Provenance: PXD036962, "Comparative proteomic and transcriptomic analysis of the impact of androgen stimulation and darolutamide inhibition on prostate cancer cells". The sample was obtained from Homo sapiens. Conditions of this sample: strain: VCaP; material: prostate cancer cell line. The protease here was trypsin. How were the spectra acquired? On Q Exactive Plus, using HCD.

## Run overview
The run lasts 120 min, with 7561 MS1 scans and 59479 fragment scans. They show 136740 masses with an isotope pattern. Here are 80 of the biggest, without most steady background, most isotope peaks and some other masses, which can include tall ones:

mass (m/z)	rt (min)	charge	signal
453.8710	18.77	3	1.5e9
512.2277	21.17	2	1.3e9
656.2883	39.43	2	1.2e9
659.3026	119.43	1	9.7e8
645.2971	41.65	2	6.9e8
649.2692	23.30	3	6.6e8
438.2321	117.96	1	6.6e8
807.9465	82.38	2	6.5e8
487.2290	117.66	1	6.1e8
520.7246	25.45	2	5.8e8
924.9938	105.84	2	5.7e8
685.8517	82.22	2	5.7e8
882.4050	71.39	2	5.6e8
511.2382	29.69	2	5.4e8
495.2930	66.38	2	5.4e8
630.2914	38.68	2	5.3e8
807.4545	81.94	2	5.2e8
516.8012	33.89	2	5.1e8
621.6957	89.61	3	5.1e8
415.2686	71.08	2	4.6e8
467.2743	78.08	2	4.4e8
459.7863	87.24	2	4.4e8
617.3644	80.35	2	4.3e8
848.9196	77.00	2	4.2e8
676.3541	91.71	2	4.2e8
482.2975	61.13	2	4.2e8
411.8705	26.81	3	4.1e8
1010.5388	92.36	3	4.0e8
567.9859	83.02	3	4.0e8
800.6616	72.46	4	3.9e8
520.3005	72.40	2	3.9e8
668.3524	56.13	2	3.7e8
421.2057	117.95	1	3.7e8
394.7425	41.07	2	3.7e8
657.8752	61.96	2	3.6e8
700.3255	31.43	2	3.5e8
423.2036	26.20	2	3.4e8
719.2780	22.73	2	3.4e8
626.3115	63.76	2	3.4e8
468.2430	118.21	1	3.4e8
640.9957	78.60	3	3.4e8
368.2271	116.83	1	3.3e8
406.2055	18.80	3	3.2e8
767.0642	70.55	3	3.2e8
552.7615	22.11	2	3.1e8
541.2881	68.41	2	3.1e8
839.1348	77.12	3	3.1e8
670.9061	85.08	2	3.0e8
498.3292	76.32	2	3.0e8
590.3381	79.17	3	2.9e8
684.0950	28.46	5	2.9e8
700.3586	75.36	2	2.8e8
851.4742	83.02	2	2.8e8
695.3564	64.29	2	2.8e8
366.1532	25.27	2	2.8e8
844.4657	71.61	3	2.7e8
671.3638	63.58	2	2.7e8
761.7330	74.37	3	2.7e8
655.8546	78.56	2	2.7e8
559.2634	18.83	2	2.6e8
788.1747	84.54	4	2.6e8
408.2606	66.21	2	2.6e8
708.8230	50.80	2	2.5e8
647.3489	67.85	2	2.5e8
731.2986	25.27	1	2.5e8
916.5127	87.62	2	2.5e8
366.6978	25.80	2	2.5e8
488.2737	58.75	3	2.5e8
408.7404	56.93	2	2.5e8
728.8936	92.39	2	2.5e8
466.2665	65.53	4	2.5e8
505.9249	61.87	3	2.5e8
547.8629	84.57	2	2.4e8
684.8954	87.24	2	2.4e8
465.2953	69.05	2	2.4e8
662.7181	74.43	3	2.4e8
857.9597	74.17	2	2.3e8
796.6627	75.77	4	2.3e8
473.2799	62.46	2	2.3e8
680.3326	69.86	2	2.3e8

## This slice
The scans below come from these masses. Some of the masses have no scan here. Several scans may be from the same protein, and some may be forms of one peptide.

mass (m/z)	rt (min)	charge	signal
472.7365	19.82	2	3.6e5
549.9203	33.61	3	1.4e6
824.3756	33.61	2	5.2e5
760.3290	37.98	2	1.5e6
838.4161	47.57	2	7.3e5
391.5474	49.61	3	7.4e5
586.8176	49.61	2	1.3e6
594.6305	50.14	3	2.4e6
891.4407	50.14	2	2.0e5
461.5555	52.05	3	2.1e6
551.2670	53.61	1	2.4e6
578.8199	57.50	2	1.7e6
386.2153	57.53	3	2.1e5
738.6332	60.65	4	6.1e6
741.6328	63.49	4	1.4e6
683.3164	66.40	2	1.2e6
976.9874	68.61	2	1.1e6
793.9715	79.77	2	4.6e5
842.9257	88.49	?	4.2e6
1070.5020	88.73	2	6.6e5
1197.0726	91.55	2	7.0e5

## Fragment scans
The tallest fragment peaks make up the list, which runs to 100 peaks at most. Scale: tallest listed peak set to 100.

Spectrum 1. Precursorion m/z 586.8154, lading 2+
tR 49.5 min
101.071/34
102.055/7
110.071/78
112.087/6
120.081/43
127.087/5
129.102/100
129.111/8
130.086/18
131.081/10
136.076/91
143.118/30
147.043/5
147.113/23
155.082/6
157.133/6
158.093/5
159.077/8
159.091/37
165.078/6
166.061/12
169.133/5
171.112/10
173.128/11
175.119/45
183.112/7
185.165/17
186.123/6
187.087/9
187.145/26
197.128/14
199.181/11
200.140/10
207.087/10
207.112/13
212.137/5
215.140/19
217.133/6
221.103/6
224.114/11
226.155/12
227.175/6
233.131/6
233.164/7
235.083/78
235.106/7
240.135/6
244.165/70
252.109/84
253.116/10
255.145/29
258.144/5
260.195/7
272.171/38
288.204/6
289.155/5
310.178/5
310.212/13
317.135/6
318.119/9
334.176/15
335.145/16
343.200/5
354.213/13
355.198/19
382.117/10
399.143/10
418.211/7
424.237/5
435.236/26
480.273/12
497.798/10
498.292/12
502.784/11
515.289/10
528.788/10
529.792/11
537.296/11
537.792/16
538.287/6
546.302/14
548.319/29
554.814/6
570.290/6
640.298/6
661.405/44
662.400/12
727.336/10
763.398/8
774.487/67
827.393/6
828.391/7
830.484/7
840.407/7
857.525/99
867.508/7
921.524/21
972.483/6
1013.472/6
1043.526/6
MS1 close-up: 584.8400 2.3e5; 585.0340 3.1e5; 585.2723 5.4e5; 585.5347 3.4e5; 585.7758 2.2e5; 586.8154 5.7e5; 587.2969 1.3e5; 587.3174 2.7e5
Peptide call: NHM[Oxidation]LLLYPR
Confidence: firm, 99%
Source protein: WD repeat-containing protein 11 (WDR11, Q9BZH6)
Fragment matches:
mz,ion
175.119,y1
272.171,y2
435.236,y3
548.319,y4
661.405,y5
774.487,y6
921.524,y7
529.792,y8++
252.109,b2
399.143,b3
158.093,y1-NH3
255.145,y2-NH3
418.211,y3-NH3
857.525,y7-CH4SO
497.798,y8-CH4SO++
235.083,b2-NH3
335.145,b3-CH4SO
382.117,b3-NH3
224.114,a2
554.814,p-CH4SO++
110.071,imm(H)
112.087,imm(R-NH3)
136.076,imm(Y)

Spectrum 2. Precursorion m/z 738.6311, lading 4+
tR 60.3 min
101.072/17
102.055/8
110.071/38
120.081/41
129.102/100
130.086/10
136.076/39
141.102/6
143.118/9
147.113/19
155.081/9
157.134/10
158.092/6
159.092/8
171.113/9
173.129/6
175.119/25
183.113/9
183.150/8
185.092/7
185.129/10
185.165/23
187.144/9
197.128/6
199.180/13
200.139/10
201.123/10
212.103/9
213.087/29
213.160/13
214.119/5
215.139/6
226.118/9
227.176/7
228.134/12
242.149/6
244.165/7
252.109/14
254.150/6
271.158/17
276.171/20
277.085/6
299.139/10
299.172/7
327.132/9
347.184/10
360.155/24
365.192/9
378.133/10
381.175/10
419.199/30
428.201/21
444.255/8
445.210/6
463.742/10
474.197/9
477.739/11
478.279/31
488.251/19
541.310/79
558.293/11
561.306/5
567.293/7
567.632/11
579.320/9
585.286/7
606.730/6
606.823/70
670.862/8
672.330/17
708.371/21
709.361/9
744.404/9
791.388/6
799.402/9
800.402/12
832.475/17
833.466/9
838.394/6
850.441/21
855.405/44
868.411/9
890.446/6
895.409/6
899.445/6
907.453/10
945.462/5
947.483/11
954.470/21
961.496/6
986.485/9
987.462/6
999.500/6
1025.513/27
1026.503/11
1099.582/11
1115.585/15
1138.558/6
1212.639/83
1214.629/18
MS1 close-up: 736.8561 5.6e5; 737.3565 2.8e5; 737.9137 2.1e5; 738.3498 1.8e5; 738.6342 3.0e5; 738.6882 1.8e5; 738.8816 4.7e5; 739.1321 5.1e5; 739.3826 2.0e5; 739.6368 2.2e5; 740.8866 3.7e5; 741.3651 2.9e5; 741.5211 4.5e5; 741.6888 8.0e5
Peptide call: HNLITEM[Oxidation]VALNPDFKPPADYKPPATR
Confidence: firm, 99%
Source protein: Splicing factor 1 (SF1, Q15637)
Fragment matches:
mz,ion
175.119,y1
276.171,y2
444.255,y4
541.310,y5
271.158,y5++
832.475,y7
947.483,y8
1115.585,y10
558.293,y10++
1212.639,y11
606.823,y11++
670.862,y12++
744.404,y13++
850.441,y15++
567.293,y15+++
907.453,y16++
252.109,b2
365.192,b3
478.279,b4
579.320,b5
708.371,b6
855.405,b7
428.201,b7++
954.470,b8
477.739,b8++
1025.513,b9
158.092,y1-NH3
214.119,y4-NH3++
347.184,b3-H2O
561.306,b5-H2O
419.199,b7-H2O++
143.118,internal-VA-CO
157.134,internal-AL-CO
171.113,internal-VA
185.092,internal-PD-CO
185.129,internal-AL
187.144,internal-IT-CO
197.128,internal-IT-H2O
199.180,internal-LI-CO
200.139,internal-NL-CO
212.103,internal-NP
213.087,internal-PD
215.139,internal-IT
227.176,internal-LI
228.134,internal-NL
277.085,internal-EM[Oxidation]
299.172,internal-ALN
327.132,internal-NPD
360.155,internal-PDF
378.133,internal-TEM[Oxidation]
381.175,internal-PPAD
474.197,internal-NPDF
488.251,internal-PDFK
672.330,internal-PPADYK
102.055,imm(E)
110.071,imm(H)
120.081,imm(F)
136.076,imm(Y)
567.632,y15+++ isotope

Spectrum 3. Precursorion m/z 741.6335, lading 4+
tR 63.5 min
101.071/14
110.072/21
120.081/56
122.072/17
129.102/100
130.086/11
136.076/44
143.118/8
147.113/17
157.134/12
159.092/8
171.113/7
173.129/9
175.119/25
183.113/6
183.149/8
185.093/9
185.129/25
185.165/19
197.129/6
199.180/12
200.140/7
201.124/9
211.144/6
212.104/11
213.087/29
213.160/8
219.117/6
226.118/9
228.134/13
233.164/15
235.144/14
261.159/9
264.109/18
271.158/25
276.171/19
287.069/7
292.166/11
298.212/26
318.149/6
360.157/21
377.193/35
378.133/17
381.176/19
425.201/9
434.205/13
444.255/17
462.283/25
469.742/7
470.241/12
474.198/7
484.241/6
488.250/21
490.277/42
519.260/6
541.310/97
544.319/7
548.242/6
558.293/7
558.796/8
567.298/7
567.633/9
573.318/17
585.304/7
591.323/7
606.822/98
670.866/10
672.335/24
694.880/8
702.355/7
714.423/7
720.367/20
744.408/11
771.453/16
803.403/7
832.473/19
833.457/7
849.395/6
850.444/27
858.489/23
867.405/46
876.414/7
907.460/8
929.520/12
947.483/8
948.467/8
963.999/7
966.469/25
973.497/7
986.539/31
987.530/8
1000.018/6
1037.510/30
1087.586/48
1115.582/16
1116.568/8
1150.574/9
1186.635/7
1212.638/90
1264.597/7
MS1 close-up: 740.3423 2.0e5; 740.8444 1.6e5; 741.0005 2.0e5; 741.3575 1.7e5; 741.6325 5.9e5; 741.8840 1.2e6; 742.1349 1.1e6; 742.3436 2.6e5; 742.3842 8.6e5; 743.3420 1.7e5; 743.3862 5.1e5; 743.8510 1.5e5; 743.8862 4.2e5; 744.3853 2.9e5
Compared with scan 2, this peptide measures about 12.01 Da heavier. Recurring here: scan 2's y10++, y11, y11++, y12++, y13++, y15++, y15+++ and y16++. Moved by the same mass, divided by the ion's charge: that scan's b7 to 867.405, b7++ to 434.205, b8 to 966.469, b9 to 1037.510.
Peptide call: [Formyl]-HNLITEMVALNPDFKPPADYKPPATR
Confidence: fair, 70%
Source protein: Splicing factor 1 (SF1, Q15637), if the peptide is right
Fragment matches:
mz,ion
175.119,y1
276.171,y2
444.255,y4
541.310,y5
271.158,y5++
832.473,y7
947.483,y8
1115.582,y10
558.293,y10++
1212.638,y11
606.822,y11++
670.866,y12++
744.408,y13++
850.444,y15++
567.298,y15+++
907.460,y16++
963.999,y17++
867.405,b7
434.205,b7++
966.469,b8
1037.510,b9
519.260,b9++
973.497,b17++
849.395,b7-H2O
425.201,b7-H2O++
948.467,b8-H2O
672.335,b12-H2O++
803.403,b14-H2O++
1000.018,b18-H2O++
143.118,internal-VA-CO
157.134,internal-AL-CO
171.113,internal-VA
185.093,internal-PD-CO
185.129,internal-AL
200.140,internal-NL-CO
212.104,internal-NP
213.087,internal-PD
228.134,internal-NL
292.166,internal-YK
360.157,internal-EMV
381.176,internal-PPAD
474.198,internal-NPDF
488.250,internal-PDFK
585.304,internal-PDFKP
110.072,imm(H)
120.081,imm(F)
136.076,imm(Y)
558.796,y10++ isotope
567.633,y15+++ isotope

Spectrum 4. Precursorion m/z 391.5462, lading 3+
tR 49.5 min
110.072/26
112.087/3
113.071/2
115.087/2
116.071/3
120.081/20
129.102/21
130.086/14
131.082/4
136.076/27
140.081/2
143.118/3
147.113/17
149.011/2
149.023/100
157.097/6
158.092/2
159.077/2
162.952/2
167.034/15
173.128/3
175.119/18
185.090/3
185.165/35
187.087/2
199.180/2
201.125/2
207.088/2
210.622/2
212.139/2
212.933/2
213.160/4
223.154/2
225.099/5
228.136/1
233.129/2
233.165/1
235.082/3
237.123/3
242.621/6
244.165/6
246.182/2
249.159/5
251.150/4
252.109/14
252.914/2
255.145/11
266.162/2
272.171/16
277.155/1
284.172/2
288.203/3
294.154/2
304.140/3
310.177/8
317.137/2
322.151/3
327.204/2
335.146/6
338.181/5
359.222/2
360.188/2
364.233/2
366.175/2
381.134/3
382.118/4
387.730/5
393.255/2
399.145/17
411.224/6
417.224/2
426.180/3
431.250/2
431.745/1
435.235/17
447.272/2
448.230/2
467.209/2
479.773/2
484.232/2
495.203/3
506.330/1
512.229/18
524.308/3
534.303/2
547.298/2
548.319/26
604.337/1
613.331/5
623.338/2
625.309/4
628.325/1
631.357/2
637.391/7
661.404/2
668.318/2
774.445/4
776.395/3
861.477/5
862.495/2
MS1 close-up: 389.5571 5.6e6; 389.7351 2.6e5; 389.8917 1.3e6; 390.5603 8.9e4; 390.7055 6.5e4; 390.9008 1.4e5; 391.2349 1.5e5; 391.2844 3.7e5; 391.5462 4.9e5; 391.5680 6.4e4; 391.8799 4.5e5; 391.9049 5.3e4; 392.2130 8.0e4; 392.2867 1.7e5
The same neutral mass as scan 1, at another charge and at about the same time. The peaks in common include that scan's b2, b3, y1, y2, y3, y4 and y5.
Peptide call: NHM[Oxidation]LLLYPR
Confidence: firm, 99%
Source protein: WD repeat-containing protein 11 (WDR11, Q9BZH6)
Fragment matches:
mz,ion
175.119,y1
272.171,y2
435.235,y3
548.319,y4
661.404,y5
252.109,b2
399.145,b3
512.229,b4
625.309,b5
158.092,y1-NH3
255.145,y2-NH3
417.224,y3-H2O
235.082,b2-NH3
335.146,b3-CH4SO
381.134,b3-H2O
382.118,b3-NH3
448.230,b4-CH4SO
495.203,b4-NH3
484.232,a4
110.072,imm(H)
112.087,imm(R-NH3)
136.076,imm(Y)
Looks chimeric with: VLPSHLITYK (3+), giving y1 147.113, b2 213.160, y2 310.177, y3 411.224, y4 524.308, b5 534.303, y5 637.391

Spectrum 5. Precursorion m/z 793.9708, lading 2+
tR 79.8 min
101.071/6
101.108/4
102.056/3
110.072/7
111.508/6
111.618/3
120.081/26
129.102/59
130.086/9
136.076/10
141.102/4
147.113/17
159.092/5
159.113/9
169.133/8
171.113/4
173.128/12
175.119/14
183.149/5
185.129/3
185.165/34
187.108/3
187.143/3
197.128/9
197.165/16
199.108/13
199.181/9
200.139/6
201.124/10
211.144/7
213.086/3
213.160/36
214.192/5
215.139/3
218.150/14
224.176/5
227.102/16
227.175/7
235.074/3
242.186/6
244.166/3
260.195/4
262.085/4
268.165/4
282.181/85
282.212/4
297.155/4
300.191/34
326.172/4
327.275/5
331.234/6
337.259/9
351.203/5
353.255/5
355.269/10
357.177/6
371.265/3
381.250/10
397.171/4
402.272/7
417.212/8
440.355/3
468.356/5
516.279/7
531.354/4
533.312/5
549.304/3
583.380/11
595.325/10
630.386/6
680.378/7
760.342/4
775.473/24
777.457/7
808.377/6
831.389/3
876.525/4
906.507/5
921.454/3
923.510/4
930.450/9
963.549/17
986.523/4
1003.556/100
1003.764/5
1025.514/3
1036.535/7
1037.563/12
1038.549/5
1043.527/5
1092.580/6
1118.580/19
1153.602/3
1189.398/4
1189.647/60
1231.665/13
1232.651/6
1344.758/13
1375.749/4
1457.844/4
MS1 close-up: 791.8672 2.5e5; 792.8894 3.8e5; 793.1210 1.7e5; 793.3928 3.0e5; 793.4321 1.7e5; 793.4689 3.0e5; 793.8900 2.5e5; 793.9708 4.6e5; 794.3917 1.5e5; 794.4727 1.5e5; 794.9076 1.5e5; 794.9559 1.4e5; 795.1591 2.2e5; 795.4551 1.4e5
Peptide call: KLLLDPEFTLLQR at M+1
Confidence: firm, 99%
Source protein: WD repeat-containing protein 11 (WDR11, Q9BZH6)
Fragment matches:
mz,ion
175.119,y1
630.386,y5
777.457,y6
906.507,y7
1003.556,y8
1118.580,y9
1231.665,y10
1344.758,y11
1457.844,y12
242.186,b2
355.269,b3
468.356,b4
583.380,b5
986.523,y8-NH3
224.176,b2-H2O
337.259,b3-H2O
101.108,a1
214.192,a2
327.275,a3
326.172,internal-LDP
101.071,imm(Q)
102.056,imm(E)
120.081,imm(F)

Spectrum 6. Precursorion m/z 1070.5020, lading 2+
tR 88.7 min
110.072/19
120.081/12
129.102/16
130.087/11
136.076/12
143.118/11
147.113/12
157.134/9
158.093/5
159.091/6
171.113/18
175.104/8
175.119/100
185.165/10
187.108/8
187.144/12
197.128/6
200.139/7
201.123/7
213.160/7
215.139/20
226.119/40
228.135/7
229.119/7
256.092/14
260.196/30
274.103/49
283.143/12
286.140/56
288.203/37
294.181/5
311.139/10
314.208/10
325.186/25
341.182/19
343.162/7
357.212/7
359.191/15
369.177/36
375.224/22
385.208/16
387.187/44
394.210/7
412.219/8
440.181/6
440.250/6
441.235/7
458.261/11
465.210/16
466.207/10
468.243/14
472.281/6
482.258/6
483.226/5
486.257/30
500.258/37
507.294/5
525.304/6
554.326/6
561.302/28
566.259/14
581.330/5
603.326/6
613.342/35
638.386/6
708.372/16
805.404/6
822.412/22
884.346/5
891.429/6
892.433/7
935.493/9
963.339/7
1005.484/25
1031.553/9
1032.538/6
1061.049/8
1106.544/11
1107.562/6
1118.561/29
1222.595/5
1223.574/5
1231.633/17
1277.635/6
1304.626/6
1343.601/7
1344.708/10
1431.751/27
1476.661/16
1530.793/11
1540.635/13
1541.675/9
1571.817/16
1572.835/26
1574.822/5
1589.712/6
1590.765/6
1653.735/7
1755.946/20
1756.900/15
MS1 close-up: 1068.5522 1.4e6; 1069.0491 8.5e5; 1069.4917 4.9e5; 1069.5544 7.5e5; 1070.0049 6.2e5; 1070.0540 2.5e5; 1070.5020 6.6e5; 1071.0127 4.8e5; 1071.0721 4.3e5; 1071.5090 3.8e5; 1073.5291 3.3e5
Peptide call: GDTLVLGDM[Oxidation]DGN[Deamidated]LNFWDLK
Confidence: fair, 75%
Next best: GDTLVLGDM[Oxidation]DGNLNFWDLK at M+1 - speculative, 20%
The extra dalton could be deamidation or an isotope peak.
Source protein: WD repeat-containing protein 11 (WDR11, Q9BZH6)
Fragment matches, taking the likeliest candidate:
mz,ion
147.113,y1
260.196,y2
375.224,y3
561.302,y4
708.372,y5
822.412,y6
935.493,y7
1107.562,y9
1541.675,y13
274.103,b3
387.187,b4
486.257,b5
129.102,y1-H2O
130.087,y1-NH3
357.212,y3-H2O
256.092,b3-H2O
369.177,b4-H2O
468.243,b5-H2O
581.330,b6-H2O
359.191,a4
458.261,a5
286.140,internal-LGD
314.208,internal-TLV
343.162,internal-N[Deamidated]LN
385.208,internal-VLGD
120.081,imm(F)
159.091,imm(W)

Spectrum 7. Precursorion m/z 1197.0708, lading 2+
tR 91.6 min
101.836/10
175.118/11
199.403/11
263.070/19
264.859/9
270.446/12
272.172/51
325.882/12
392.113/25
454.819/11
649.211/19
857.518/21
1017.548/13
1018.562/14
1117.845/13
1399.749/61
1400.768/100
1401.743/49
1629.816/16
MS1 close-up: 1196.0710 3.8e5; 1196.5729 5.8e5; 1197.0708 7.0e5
Peptide call: M[Oxidation]DEQELTEPVWC[Carbamidomethyl]PYLLVPR at M+2
Confidence: firm, 99%
Source protein: WD repeat-containing protein 11 (WDR11, Q9BZH6)
Fragment matches:
mz,ion
175.118,y1
272.172,y2
857.518,y7
1017.548,y8
1399.749,y11
1629.816,y13
263.070,b2
392.113,b3
649.211,b5

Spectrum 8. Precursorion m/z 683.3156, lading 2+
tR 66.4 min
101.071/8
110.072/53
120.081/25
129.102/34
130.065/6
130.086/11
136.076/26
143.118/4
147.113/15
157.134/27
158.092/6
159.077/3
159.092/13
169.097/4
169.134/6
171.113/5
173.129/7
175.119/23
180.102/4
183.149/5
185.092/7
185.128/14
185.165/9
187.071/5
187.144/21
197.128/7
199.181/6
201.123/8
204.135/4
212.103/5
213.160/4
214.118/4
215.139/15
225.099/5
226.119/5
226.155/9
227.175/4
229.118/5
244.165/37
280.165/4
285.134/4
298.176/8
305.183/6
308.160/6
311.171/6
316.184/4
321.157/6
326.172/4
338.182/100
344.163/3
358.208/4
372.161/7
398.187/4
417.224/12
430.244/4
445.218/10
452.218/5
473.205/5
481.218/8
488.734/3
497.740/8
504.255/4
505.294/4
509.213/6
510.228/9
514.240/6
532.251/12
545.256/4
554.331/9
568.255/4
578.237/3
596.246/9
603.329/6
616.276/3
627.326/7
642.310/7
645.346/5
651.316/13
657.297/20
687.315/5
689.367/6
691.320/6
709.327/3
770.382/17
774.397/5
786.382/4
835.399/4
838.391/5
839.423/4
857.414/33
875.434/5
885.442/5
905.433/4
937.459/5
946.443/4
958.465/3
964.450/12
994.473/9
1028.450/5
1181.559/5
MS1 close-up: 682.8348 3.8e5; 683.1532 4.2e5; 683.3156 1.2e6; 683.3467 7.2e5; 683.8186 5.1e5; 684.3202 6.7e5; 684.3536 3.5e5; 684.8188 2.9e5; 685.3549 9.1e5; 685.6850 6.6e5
Peptide call: [Gln->pyro-Glu]-QLM[Oxidation]HSLFGDYR
Confidence: firm, 99%
Source protein: UPF0488 protein C8orf33 (C8orf33, Q9H7E9)
Fragment matches:
mz,ion
175.119,y1
338.182,y2
510.228,y4
657.297,y5
770.382,y6
857.414,y7
994.473,y8
497.740,y8++
372.161,b3
509.213,b4
596.246,b5
709.327,b6
1028.450,b9
158.092,y1-NH3
321.157,y2-NH3
488.734,y8-H2O++
308.160,b3-CH4SO
445.218,b4-CH4SO
532.251,b5-CH4SO
578.237,b5-H2O
691.320,b6-H2O
838.391,b7-H2O
964.450,b9-CH4SO
197.128,a2
344.163,a3
481.218,a4
568.255,a5
651.316,p-CH4SO++
173.129,internal-SL-CO
201.123,internal-SL
225.099,internal-HS
398.187,internal-LM[Oxidation]H
101.071,imm(Q)
110.072,imm(H)
120.081,imm(F)
136.076,imm(Y)

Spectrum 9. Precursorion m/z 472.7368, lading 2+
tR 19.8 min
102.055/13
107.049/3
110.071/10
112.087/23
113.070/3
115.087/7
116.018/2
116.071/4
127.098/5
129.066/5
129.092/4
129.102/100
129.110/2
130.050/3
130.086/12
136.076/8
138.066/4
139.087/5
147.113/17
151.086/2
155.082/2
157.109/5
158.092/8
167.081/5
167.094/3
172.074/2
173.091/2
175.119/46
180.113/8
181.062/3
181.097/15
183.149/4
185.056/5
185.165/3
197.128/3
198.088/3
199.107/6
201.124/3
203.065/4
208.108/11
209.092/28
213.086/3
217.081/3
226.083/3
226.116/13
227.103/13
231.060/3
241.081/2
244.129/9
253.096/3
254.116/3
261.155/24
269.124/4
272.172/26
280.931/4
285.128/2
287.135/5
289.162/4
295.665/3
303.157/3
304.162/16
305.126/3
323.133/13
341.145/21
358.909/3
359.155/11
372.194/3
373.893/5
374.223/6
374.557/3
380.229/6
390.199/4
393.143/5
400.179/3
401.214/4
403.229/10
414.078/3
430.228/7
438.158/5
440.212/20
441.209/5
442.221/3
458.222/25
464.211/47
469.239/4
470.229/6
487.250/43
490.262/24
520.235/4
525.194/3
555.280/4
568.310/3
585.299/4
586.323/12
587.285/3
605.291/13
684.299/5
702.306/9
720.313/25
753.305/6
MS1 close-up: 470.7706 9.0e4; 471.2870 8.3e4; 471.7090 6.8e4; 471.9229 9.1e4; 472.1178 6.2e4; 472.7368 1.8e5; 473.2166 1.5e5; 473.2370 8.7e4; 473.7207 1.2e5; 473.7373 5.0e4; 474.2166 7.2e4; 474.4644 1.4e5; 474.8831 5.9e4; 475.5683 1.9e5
Peptide call: [Formyl]-SDKVPENK
Confidence: fair, 80%
Next best: SDK[Formyl]VPENK - speculative, 5%
The site of the modification is ambiguous.
Source protein: Coatomer subunit gamma-2 (COPG2, Q9UBF2)
Fragment matches, taking the likeliest candidate:
mz,ion
147.113,y1
261.155,y2
390.199,y3
487.250,y4
244.129,y4++
586.323,y5
231.060,b2
359.155,b3
458.222,b4
555.280,b5
129.102,y1-H2O
130.086,y1-NH3
469.239,y4-H2O
470.229,y4-NH3
568.310,y5-H2O
341.145,b3-H2O
440.212,b4-H2O
203.065,a2
430.228,a4
102.055,imm(E)

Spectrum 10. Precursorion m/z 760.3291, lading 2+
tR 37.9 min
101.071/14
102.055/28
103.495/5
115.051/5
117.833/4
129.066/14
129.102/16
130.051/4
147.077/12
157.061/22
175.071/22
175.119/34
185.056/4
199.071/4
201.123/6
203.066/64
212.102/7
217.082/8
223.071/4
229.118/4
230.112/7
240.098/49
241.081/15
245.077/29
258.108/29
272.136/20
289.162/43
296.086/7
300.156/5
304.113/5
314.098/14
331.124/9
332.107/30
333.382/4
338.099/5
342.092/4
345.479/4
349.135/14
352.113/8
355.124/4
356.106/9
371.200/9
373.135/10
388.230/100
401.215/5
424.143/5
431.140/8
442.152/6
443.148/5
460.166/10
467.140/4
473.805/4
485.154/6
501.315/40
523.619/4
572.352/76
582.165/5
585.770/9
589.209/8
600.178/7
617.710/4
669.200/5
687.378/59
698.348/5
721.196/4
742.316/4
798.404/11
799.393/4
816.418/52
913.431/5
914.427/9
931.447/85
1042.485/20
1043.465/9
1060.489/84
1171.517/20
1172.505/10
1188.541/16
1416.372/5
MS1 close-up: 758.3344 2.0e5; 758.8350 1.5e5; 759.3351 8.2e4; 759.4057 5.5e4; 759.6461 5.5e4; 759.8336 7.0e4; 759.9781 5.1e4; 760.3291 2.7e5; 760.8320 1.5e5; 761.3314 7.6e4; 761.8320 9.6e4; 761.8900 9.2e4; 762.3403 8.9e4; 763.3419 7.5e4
Peptide call: SDEQEDEDAIVNR
Confidence: firm, 99%
Source protein: Limb region 1 protein homolog (LMBR1, Q8WVP7)
Fragment matches:
mz,ion
175.119,y1
289.162,y2
388.230,y3
501.315,y4
572.352,y5
687.378,y6
816.418,y7
931.447,y8
1060.489,y9
1188.541,y10
203.066,b2
332.107,b3
460.166,b4
589.209,b5
272.136,y2-NH3
371.200,y3-NH3
798.404,y7-H2O
799.393,y7-NH3
913.431,y8-H2O
914.427,y8-NH3
1042.485,y9-H2O
1043.465,y9-NH3
1171.517,y10-NH3
585.770,y10-H2O++
185.056,b2-H2O
314.098,b3-H2O
442.152,b4-H2O
175.071,a2
304.113,a3
217.082,internal-DE-CO
230.112,internal-EQ-CO
240.098,internal-EQ-H2O
245.077,internal-DE
258.108,internal-EQ
300.156,internal-DAI
355.124,internal-DEQ-H2O
373.135,internal-DEQ
431.140,internal-DEDA
101.071,imm(Q)
102.055,imm(E)

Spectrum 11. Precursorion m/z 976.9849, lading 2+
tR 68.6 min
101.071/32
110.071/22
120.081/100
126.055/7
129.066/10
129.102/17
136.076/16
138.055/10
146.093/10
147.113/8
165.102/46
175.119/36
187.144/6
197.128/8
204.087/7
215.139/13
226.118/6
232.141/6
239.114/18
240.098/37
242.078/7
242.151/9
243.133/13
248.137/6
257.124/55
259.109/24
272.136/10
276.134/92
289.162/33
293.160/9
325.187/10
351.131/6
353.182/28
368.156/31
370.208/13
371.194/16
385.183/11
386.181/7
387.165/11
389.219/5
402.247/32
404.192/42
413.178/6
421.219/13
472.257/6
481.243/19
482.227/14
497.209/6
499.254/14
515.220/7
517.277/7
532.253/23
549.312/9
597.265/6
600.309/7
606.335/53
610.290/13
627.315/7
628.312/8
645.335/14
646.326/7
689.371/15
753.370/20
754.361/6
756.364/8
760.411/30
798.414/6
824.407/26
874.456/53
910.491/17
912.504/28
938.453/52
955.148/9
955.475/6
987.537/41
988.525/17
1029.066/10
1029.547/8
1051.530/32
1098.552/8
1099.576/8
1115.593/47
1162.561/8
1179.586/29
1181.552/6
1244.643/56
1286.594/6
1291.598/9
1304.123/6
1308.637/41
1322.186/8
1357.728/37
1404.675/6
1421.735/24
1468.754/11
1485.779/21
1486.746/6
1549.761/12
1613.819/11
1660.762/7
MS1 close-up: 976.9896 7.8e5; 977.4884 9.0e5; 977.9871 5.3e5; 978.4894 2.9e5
Peptide call: FQQQLEQLNAM[Oxidation]GFLNR
Confidence: good, 90%
Next best: FQQQLEQLNSMGFINR - speculative, 10%
Another sequence also explains some of the peaks.
Source protein: Ubiquilin-2 (UBQLN2, Q9UHD9)
Fragment matches, taking the likeliest candidate:
mz,ion
175.119,y1
289.162,y2
402.247,y3
549.312,y4
606.335,y5
753.370,y6
824.407,y7
938.453,y8
1051.530,y9
1179.586,y10
1308.637,y11
1421.735,y12
1549.761,y13
276.134,b2
404.192,b3
532.253,b4
645.335,b5
1404.675,b12
272.136,y2-NH3
689.371,y6-CH4SO
760.411,y7-CH4SO
874.456,y8-CH4SO
987.537,y9-CH4SO
1115.593,y10-CH4SO
1162.561,y10-NH3
1244.643,y11-CH4SO
1291.598,y11-NH3
1357.728,y12-CH4SO
1485.779,y13-CH4SO
259.109,b2-NH3
386.181,b3-H2O
387.165,b3-NH3
515.220,b4-NH3
627.315,b5-H2O
628.312,b5-NH3
756.364,b6-H2O
248.137,a2
215.139,internal-LE-CO
242.151,internal-QL
243.133,internal-LE
257.124,internal-QQ
353.182,internal-QLE-H2O
370.208,internal-QQL
371.194,internal-QLE
385.183,internal-QQQ
499.254,internal-QQLE
101.071,imm(Q)
120.081,imm(F)

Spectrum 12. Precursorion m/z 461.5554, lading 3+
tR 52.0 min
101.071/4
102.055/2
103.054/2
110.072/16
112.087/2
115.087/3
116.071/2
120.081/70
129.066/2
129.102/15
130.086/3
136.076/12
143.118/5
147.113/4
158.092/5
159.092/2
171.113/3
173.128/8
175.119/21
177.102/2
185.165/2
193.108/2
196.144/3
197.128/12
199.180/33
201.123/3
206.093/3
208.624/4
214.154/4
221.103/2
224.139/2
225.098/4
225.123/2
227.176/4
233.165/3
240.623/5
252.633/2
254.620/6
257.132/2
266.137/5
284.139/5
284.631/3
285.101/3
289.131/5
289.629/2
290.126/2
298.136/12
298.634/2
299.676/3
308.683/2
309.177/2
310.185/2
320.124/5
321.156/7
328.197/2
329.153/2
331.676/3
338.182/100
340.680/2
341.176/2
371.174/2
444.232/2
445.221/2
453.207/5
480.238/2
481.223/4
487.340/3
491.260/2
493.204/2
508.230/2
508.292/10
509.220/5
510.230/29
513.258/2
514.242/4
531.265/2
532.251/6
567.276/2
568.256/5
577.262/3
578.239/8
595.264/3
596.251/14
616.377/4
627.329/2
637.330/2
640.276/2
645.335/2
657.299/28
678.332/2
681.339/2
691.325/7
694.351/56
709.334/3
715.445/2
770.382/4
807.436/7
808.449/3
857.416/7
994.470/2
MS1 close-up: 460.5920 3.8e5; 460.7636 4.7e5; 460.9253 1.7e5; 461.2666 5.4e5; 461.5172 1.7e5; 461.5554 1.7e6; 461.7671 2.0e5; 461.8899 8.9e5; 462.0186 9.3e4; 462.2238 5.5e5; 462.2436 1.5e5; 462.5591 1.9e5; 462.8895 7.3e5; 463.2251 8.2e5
Compared with scan 8, this peptide measures about 17.03 Da heavier. The peaks in common include scan 8's y1, y2, y4, y5, y6, y7 and y8.
Peptide call: QLM[Oxidation]HSLFGDYR
Confidence: firm, 99%
Source protein: UPF0488 protein C8orf33 (C8orf33, Q9H7E9)
Fragment matches:
mz,ion
175.119,y1
338.182,y2
453.207,y3
510.230,y4
657.299,y5
329.153,y5++
770.382,y6
857.416,y7
994.470,y8
158.092,y1-NH3
321.156,y2-NH3
493.204,y4-NH3
640.276,y5-NH3
224.139,b2-H2O
225.123,b2-NH3
371.174,b3-H2O
508.230,b4-H2O
509.220,b4-NH3
254.620,b4-H2O++
595.264,b5-H2O
596.251,b5-NH3
298.136,b5-H2O++
709.334,b6-NH3
514.242,b9-H2O++
101.071,a1
214.154,a2
173.128,internal-SL-CO
201.123,internal-SL
225.098,internal-HS
285.101,internal-M[Oxidation]H
320.124,internal-FGD
110.072,imm(H)
112.087,imm(R-NH3)
120.081,imm(F)
136.076,imm(Y)

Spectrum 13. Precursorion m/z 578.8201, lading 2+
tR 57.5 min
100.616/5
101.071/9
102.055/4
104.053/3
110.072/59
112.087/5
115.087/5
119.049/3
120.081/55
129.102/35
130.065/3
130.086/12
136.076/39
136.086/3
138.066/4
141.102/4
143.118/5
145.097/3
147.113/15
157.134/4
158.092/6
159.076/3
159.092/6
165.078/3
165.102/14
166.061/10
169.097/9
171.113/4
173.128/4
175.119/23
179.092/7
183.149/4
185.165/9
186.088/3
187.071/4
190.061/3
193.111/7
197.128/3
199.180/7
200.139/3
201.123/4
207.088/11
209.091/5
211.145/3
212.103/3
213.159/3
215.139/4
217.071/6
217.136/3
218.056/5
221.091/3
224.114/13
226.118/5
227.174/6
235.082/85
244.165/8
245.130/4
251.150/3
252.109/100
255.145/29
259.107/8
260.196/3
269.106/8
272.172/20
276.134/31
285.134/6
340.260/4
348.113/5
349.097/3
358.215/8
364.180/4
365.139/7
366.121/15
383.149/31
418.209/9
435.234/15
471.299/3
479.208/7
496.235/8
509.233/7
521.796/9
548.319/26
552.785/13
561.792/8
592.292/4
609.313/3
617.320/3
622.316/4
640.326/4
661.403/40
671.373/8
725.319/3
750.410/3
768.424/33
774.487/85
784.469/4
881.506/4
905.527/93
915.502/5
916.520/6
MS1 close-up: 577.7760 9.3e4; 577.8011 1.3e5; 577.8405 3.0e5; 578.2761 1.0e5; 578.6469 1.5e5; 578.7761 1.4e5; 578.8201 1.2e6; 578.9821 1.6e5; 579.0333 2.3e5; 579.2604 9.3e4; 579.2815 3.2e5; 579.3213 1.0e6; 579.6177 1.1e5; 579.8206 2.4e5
Compared with scan 1, the neutral mass is about 15.99 Da lighter. Recurring here: that scan's b2, y1, y2, y3, y4, y5 and y6. Shifted by that mass, divided by the ion's charge: that scan's b3 to 383.149, y7 to 905.527, y8++ to 521.796.
Peptide call: NHMLLLYPR
Confidence: firm, 99%
Source protein: WD repeat-containing protein 11 (WDR11, Q9BZH6)
Fragment matches:
mz,ion
175.119,y1
272.172,y2
435.234,y3
548.319,y4
661.403,y5
774.487,y6
905.527,y7
521.796,y8++
252.109,b2
383.149,b3
496.235,b4
609.313,b5
158.092,y1-NH3
255.145,y2-NH3
418.209,y3-NH3
235.082,b2-NH3
365.139,b3-H2O
366.121,b3-NH3
479.208,b4-NH3
592.292,b5-NH3
224.114,a2
199.180,internal-LL-CO
217.136,internal-ML-CO
227.174,internal-LL
245.130,internal-ML
269.106,internal-HM
340.260,internal-LLL
358.215,internal-MLL
471.299,internal-MLLL
104.053,imm(M)
110.072,imm(H)
112.087,imm(R-NH3)
136.076,imm(Y)

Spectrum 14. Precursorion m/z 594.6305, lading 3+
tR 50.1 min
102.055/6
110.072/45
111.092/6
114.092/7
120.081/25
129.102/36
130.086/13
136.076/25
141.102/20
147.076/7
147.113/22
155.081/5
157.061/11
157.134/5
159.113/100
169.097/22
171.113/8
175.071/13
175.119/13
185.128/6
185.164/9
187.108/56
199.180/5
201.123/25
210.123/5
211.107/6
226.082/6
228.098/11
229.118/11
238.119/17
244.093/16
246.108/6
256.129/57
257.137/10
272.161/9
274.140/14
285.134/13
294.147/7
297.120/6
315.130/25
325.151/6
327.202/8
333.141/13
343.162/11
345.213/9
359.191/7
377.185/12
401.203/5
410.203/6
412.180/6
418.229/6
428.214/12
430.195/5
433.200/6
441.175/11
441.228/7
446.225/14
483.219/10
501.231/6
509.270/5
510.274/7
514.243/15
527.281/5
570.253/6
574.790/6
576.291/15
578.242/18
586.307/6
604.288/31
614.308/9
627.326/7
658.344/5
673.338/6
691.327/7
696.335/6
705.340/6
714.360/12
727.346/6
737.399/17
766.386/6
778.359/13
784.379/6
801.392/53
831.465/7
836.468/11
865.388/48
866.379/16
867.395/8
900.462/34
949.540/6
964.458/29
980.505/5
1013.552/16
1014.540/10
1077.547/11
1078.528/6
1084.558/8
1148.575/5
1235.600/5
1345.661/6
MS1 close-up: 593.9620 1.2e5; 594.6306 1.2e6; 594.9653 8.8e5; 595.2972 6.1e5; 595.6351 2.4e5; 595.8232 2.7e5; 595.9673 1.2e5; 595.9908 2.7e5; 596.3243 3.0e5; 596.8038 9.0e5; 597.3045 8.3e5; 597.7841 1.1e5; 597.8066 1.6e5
Peptide call: VSSVSSSALVSSLHM[Oxidation]M[Oxidation]K
Confidence: firm, 99%
Source protein: Coatomer subunit gamma-2 (COPG2, Q9UBF2)
Fragment matches:
mz,ion
147.113,y1
294.147,y2
578.242,y4
691.327,y5
778.359,y6
865.388,y7
433.200,y7++
964.458,y8
1077.547,y9
1148.575,y10
574.790,y10++
187.108,b2
274.140,b3
705.340,b8
129.102,y1-H2O
130.086,y1-NH3
377.185,y3-CH4SO
514.243,y4-CH4SO
627.326,y5-CH4SO
714.360,y6-CH4SO
801.392,y7-CH4SO
900.462,y8-CH4SO
696.335,y13-H2O++
169.097,b2-H2O
256.129,b3-H2O
159.113,a2
228.098,internal-SSA-H2O
246.108,internal-SSA
272.161,internal-SAL
333.141,internal-SSSA
359.191,internal-SSAL
110.072,imm(H)

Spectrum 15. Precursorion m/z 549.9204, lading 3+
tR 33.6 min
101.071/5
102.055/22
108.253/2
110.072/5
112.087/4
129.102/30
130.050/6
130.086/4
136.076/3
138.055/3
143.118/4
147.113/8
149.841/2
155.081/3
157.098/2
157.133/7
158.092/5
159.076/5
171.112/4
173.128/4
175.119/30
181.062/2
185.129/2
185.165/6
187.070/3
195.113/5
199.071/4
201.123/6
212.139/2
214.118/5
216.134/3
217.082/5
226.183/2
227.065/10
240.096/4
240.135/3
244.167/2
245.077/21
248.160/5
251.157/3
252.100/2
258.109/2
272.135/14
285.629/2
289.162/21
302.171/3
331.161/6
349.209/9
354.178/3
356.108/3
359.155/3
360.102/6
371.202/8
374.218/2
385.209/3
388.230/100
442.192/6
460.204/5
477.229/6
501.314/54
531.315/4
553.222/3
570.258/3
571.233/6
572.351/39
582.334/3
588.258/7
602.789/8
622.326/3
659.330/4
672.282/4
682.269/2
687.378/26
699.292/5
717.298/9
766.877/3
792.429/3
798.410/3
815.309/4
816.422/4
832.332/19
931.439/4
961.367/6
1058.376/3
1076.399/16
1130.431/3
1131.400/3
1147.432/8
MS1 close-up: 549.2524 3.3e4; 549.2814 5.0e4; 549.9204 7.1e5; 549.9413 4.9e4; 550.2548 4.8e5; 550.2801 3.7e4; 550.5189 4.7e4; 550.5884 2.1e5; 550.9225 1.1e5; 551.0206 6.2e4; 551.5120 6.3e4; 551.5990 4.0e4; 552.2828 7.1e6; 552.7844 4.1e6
Against scan 10, the neutral mass is about 128.10 Da heavier. The peaks in common include scan 10's y1, y2, y3, y4, y5, y6, y7 and y8. Shifted by that mass: that scan's b2 to 331.161 (b3 here), b3 to 460.204 (b4 here), b4 to 588.258 (b5 here), b5 to 717.298 (b6 here).
Peptide call: KSDEQEDEDAIVNR
Confidence: firm, 99%
Source protein: Limb region 1 protein homolog (LMBR1, Q8WVP7)
Fragment matches:
mz,ion
175.119,y1
289.162,y2
388.230,y3
501.314,y4
572.351,y5
687.378,y6
816.422,y7
931.439,y8
216.134,b2
331.161,b3
460.204,b4
588.258,b5
717.298,b6
359.155,b6++
832.332,b7
961.367,b8
1076.399,b9
1147.432,b10
158.092,y1-NH3
272.135,y2-NH3
371.202,y3-NH3
798.410,y7-H2O
442.192,b4-H2O
571.233,b5-NH3
285.629,b5-H2O++
699.292,b6-H2O
815.309,b7-NH3
157.133,internal-AI-CO
159.076,internal-DA-CO
185.129,internal-AI
187.070,internal-DA
214.118,internal-VN
217.082,internal-DE-CO
227.065,internal-DE-H2O
240.096,internal-EQ-H2O
245.077,internal-DE
258.109,internal-EQ
360.102,internal-DED
101.071,imm(Q)
102.055,imm(E)
112.087,imm(R-NH3)

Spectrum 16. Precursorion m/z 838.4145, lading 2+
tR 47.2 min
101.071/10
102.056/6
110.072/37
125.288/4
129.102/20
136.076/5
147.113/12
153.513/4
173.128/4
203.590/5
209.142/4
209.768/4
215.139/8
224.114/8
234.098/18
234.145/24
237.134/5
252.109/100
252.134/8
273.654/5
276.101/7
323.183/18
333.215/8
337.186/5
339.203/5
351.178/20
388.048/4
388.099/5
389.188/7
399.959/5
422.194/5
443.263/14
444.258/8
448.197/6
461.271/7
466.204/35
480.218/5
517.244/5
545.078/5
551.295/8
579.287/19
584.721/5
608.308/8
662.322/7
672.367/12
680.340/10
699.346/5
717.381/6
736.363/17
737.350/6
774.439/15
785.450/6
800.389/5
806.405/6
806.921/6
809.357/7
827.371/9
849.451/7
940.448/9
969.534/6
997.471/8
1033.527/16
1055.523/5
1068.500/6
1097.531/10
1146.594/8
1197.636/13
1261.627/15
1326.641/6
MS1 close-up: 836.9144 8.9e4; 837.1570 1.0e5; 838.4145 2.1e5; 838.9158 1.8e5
Peptide call: GGHVDLTM[Oxidation]LGAM[Oxidation]QVSK
Confidence: firm, 99%
Source protein: Succinyl-CoA:3-ketoacid coenzyme A transferase 1, mitochondrial (OXCT1, P55809)
Fragment matches:
mz,ion
147.113,y1
234.145,y2
333.215,y3
461.271,y4
608.308,y5
736.363,y7
849.451,y8
1097.531,y10
252.109,b3
351.178,b4
466.204,b5
579.287,b6
680.340,b7
827.371,b8
940.448,b9
997.471,b10
1068.500,b11
129.102,y1-H2O
443.263,y4-H2O
672.367,y7-CH4SO
785.450,y8-CH4SO
1033.527,y10-CH4SO
234.098,b3-H2O
448.197,b5-H2O
662.322,b7-H2O
809.357,b8-H2O
224.114,a3
323.183,a4
551.295,a6
209.142,internal-HV-CO
215.139,internal-LT
237.134,internal-HV
276.101,internal-M[Oxidation]Q
389.188,internal-M[Oxidation]LGA
101.071,imm(Q)
110.072,imm(H)

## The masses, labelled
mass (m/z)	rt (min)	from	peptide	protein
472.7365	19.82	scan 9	[Formyl]-SDKVPENK (site uncertain)	COPG2
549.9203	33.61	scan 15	KSDEQEDEDAIVNR	LMBR1
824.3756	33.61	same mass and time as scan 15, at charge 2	KSDEQEDEDAIVNR	LMBR1
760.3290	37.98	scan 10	SDEQEDEDAIVNR	LMBR1
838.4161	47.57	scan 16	GGHVDLTM[Oxidation]LGAM[Oxidation]QVSK	OXCT1
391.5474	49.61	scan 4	NHM[Oxidation]LLLYPR	WDR11
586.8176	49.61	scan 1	NHM[Oxidation]LLLYPR	WDR11
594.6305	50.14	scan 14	VSSVSSSALVSSLHM[Oxidation]M[Oxidation]K	COPG2
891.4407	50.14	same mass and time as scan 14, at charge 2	VSSVSSSALVSSLHM[Oxidation]M[Oxidation]K	COPG2
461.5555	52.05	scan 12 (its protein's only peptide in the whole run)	QLM[Oxidation]HSLFGDYR	C8orf33 (rests on one peptide)
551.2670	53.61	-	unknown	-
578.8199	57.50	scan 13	NHMLLLYPR	WDR11
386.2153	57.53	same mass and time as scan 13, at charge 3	NHMLLLYPR	WDR11
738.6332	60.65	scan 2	HNLITEM[Oxidation]VALNPDFKPPADYKPPATR	SF1
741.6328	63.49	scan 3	[Formyl]-HNLITEMVALNPDFKPPADYKPPATR (uncertain)	SF1, if the peptide is right
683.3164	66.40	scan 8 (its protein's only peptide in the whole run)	[Gln->pyro-Glu]-QLM[Oxidation]HSLFGDYR	C8orf33 (rests on one peptide)
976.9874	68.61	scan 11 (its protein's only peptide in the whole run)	FQQQLEQLNAM[Oxidation]GFLNR	UBQLN2 (rests on one peptide)
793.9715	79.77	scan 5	KLLLDPEFTLLQR at M+1	WDR11
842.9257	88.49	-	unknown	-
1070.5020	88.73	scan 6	GDTLVLGDM[Oxidation]DGN[Deamidated]LNFWDLK (uncertain)	WDR11
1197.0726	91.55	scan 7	M[Oxidation]DEQELTEPVWC[Carbamidomethyl]PYLLVPR at M+2	WDR11

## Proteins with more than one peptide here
- Scans 1, 4, 5, 6, 7 and 13: 4 peptides of WD repeat-containing protein 11 (WDR11, Q9BZH6). These scans cover residues 258-266, 720-738, 832-850 and 900-912 of its 1224 residues.
- Scans 9 and 14: 2 peptides of Coatomer subunit gamma-2 (COPG2, Q9UBF2). These scans cover residues 152-168 and 813-820 of its 871 residues.
- Scans 10 and 15: 2 peptides of Limb region 1 protein homolog (LMBR1, Q8WVP7). These scans cover residues 45-58 of its 490 residues.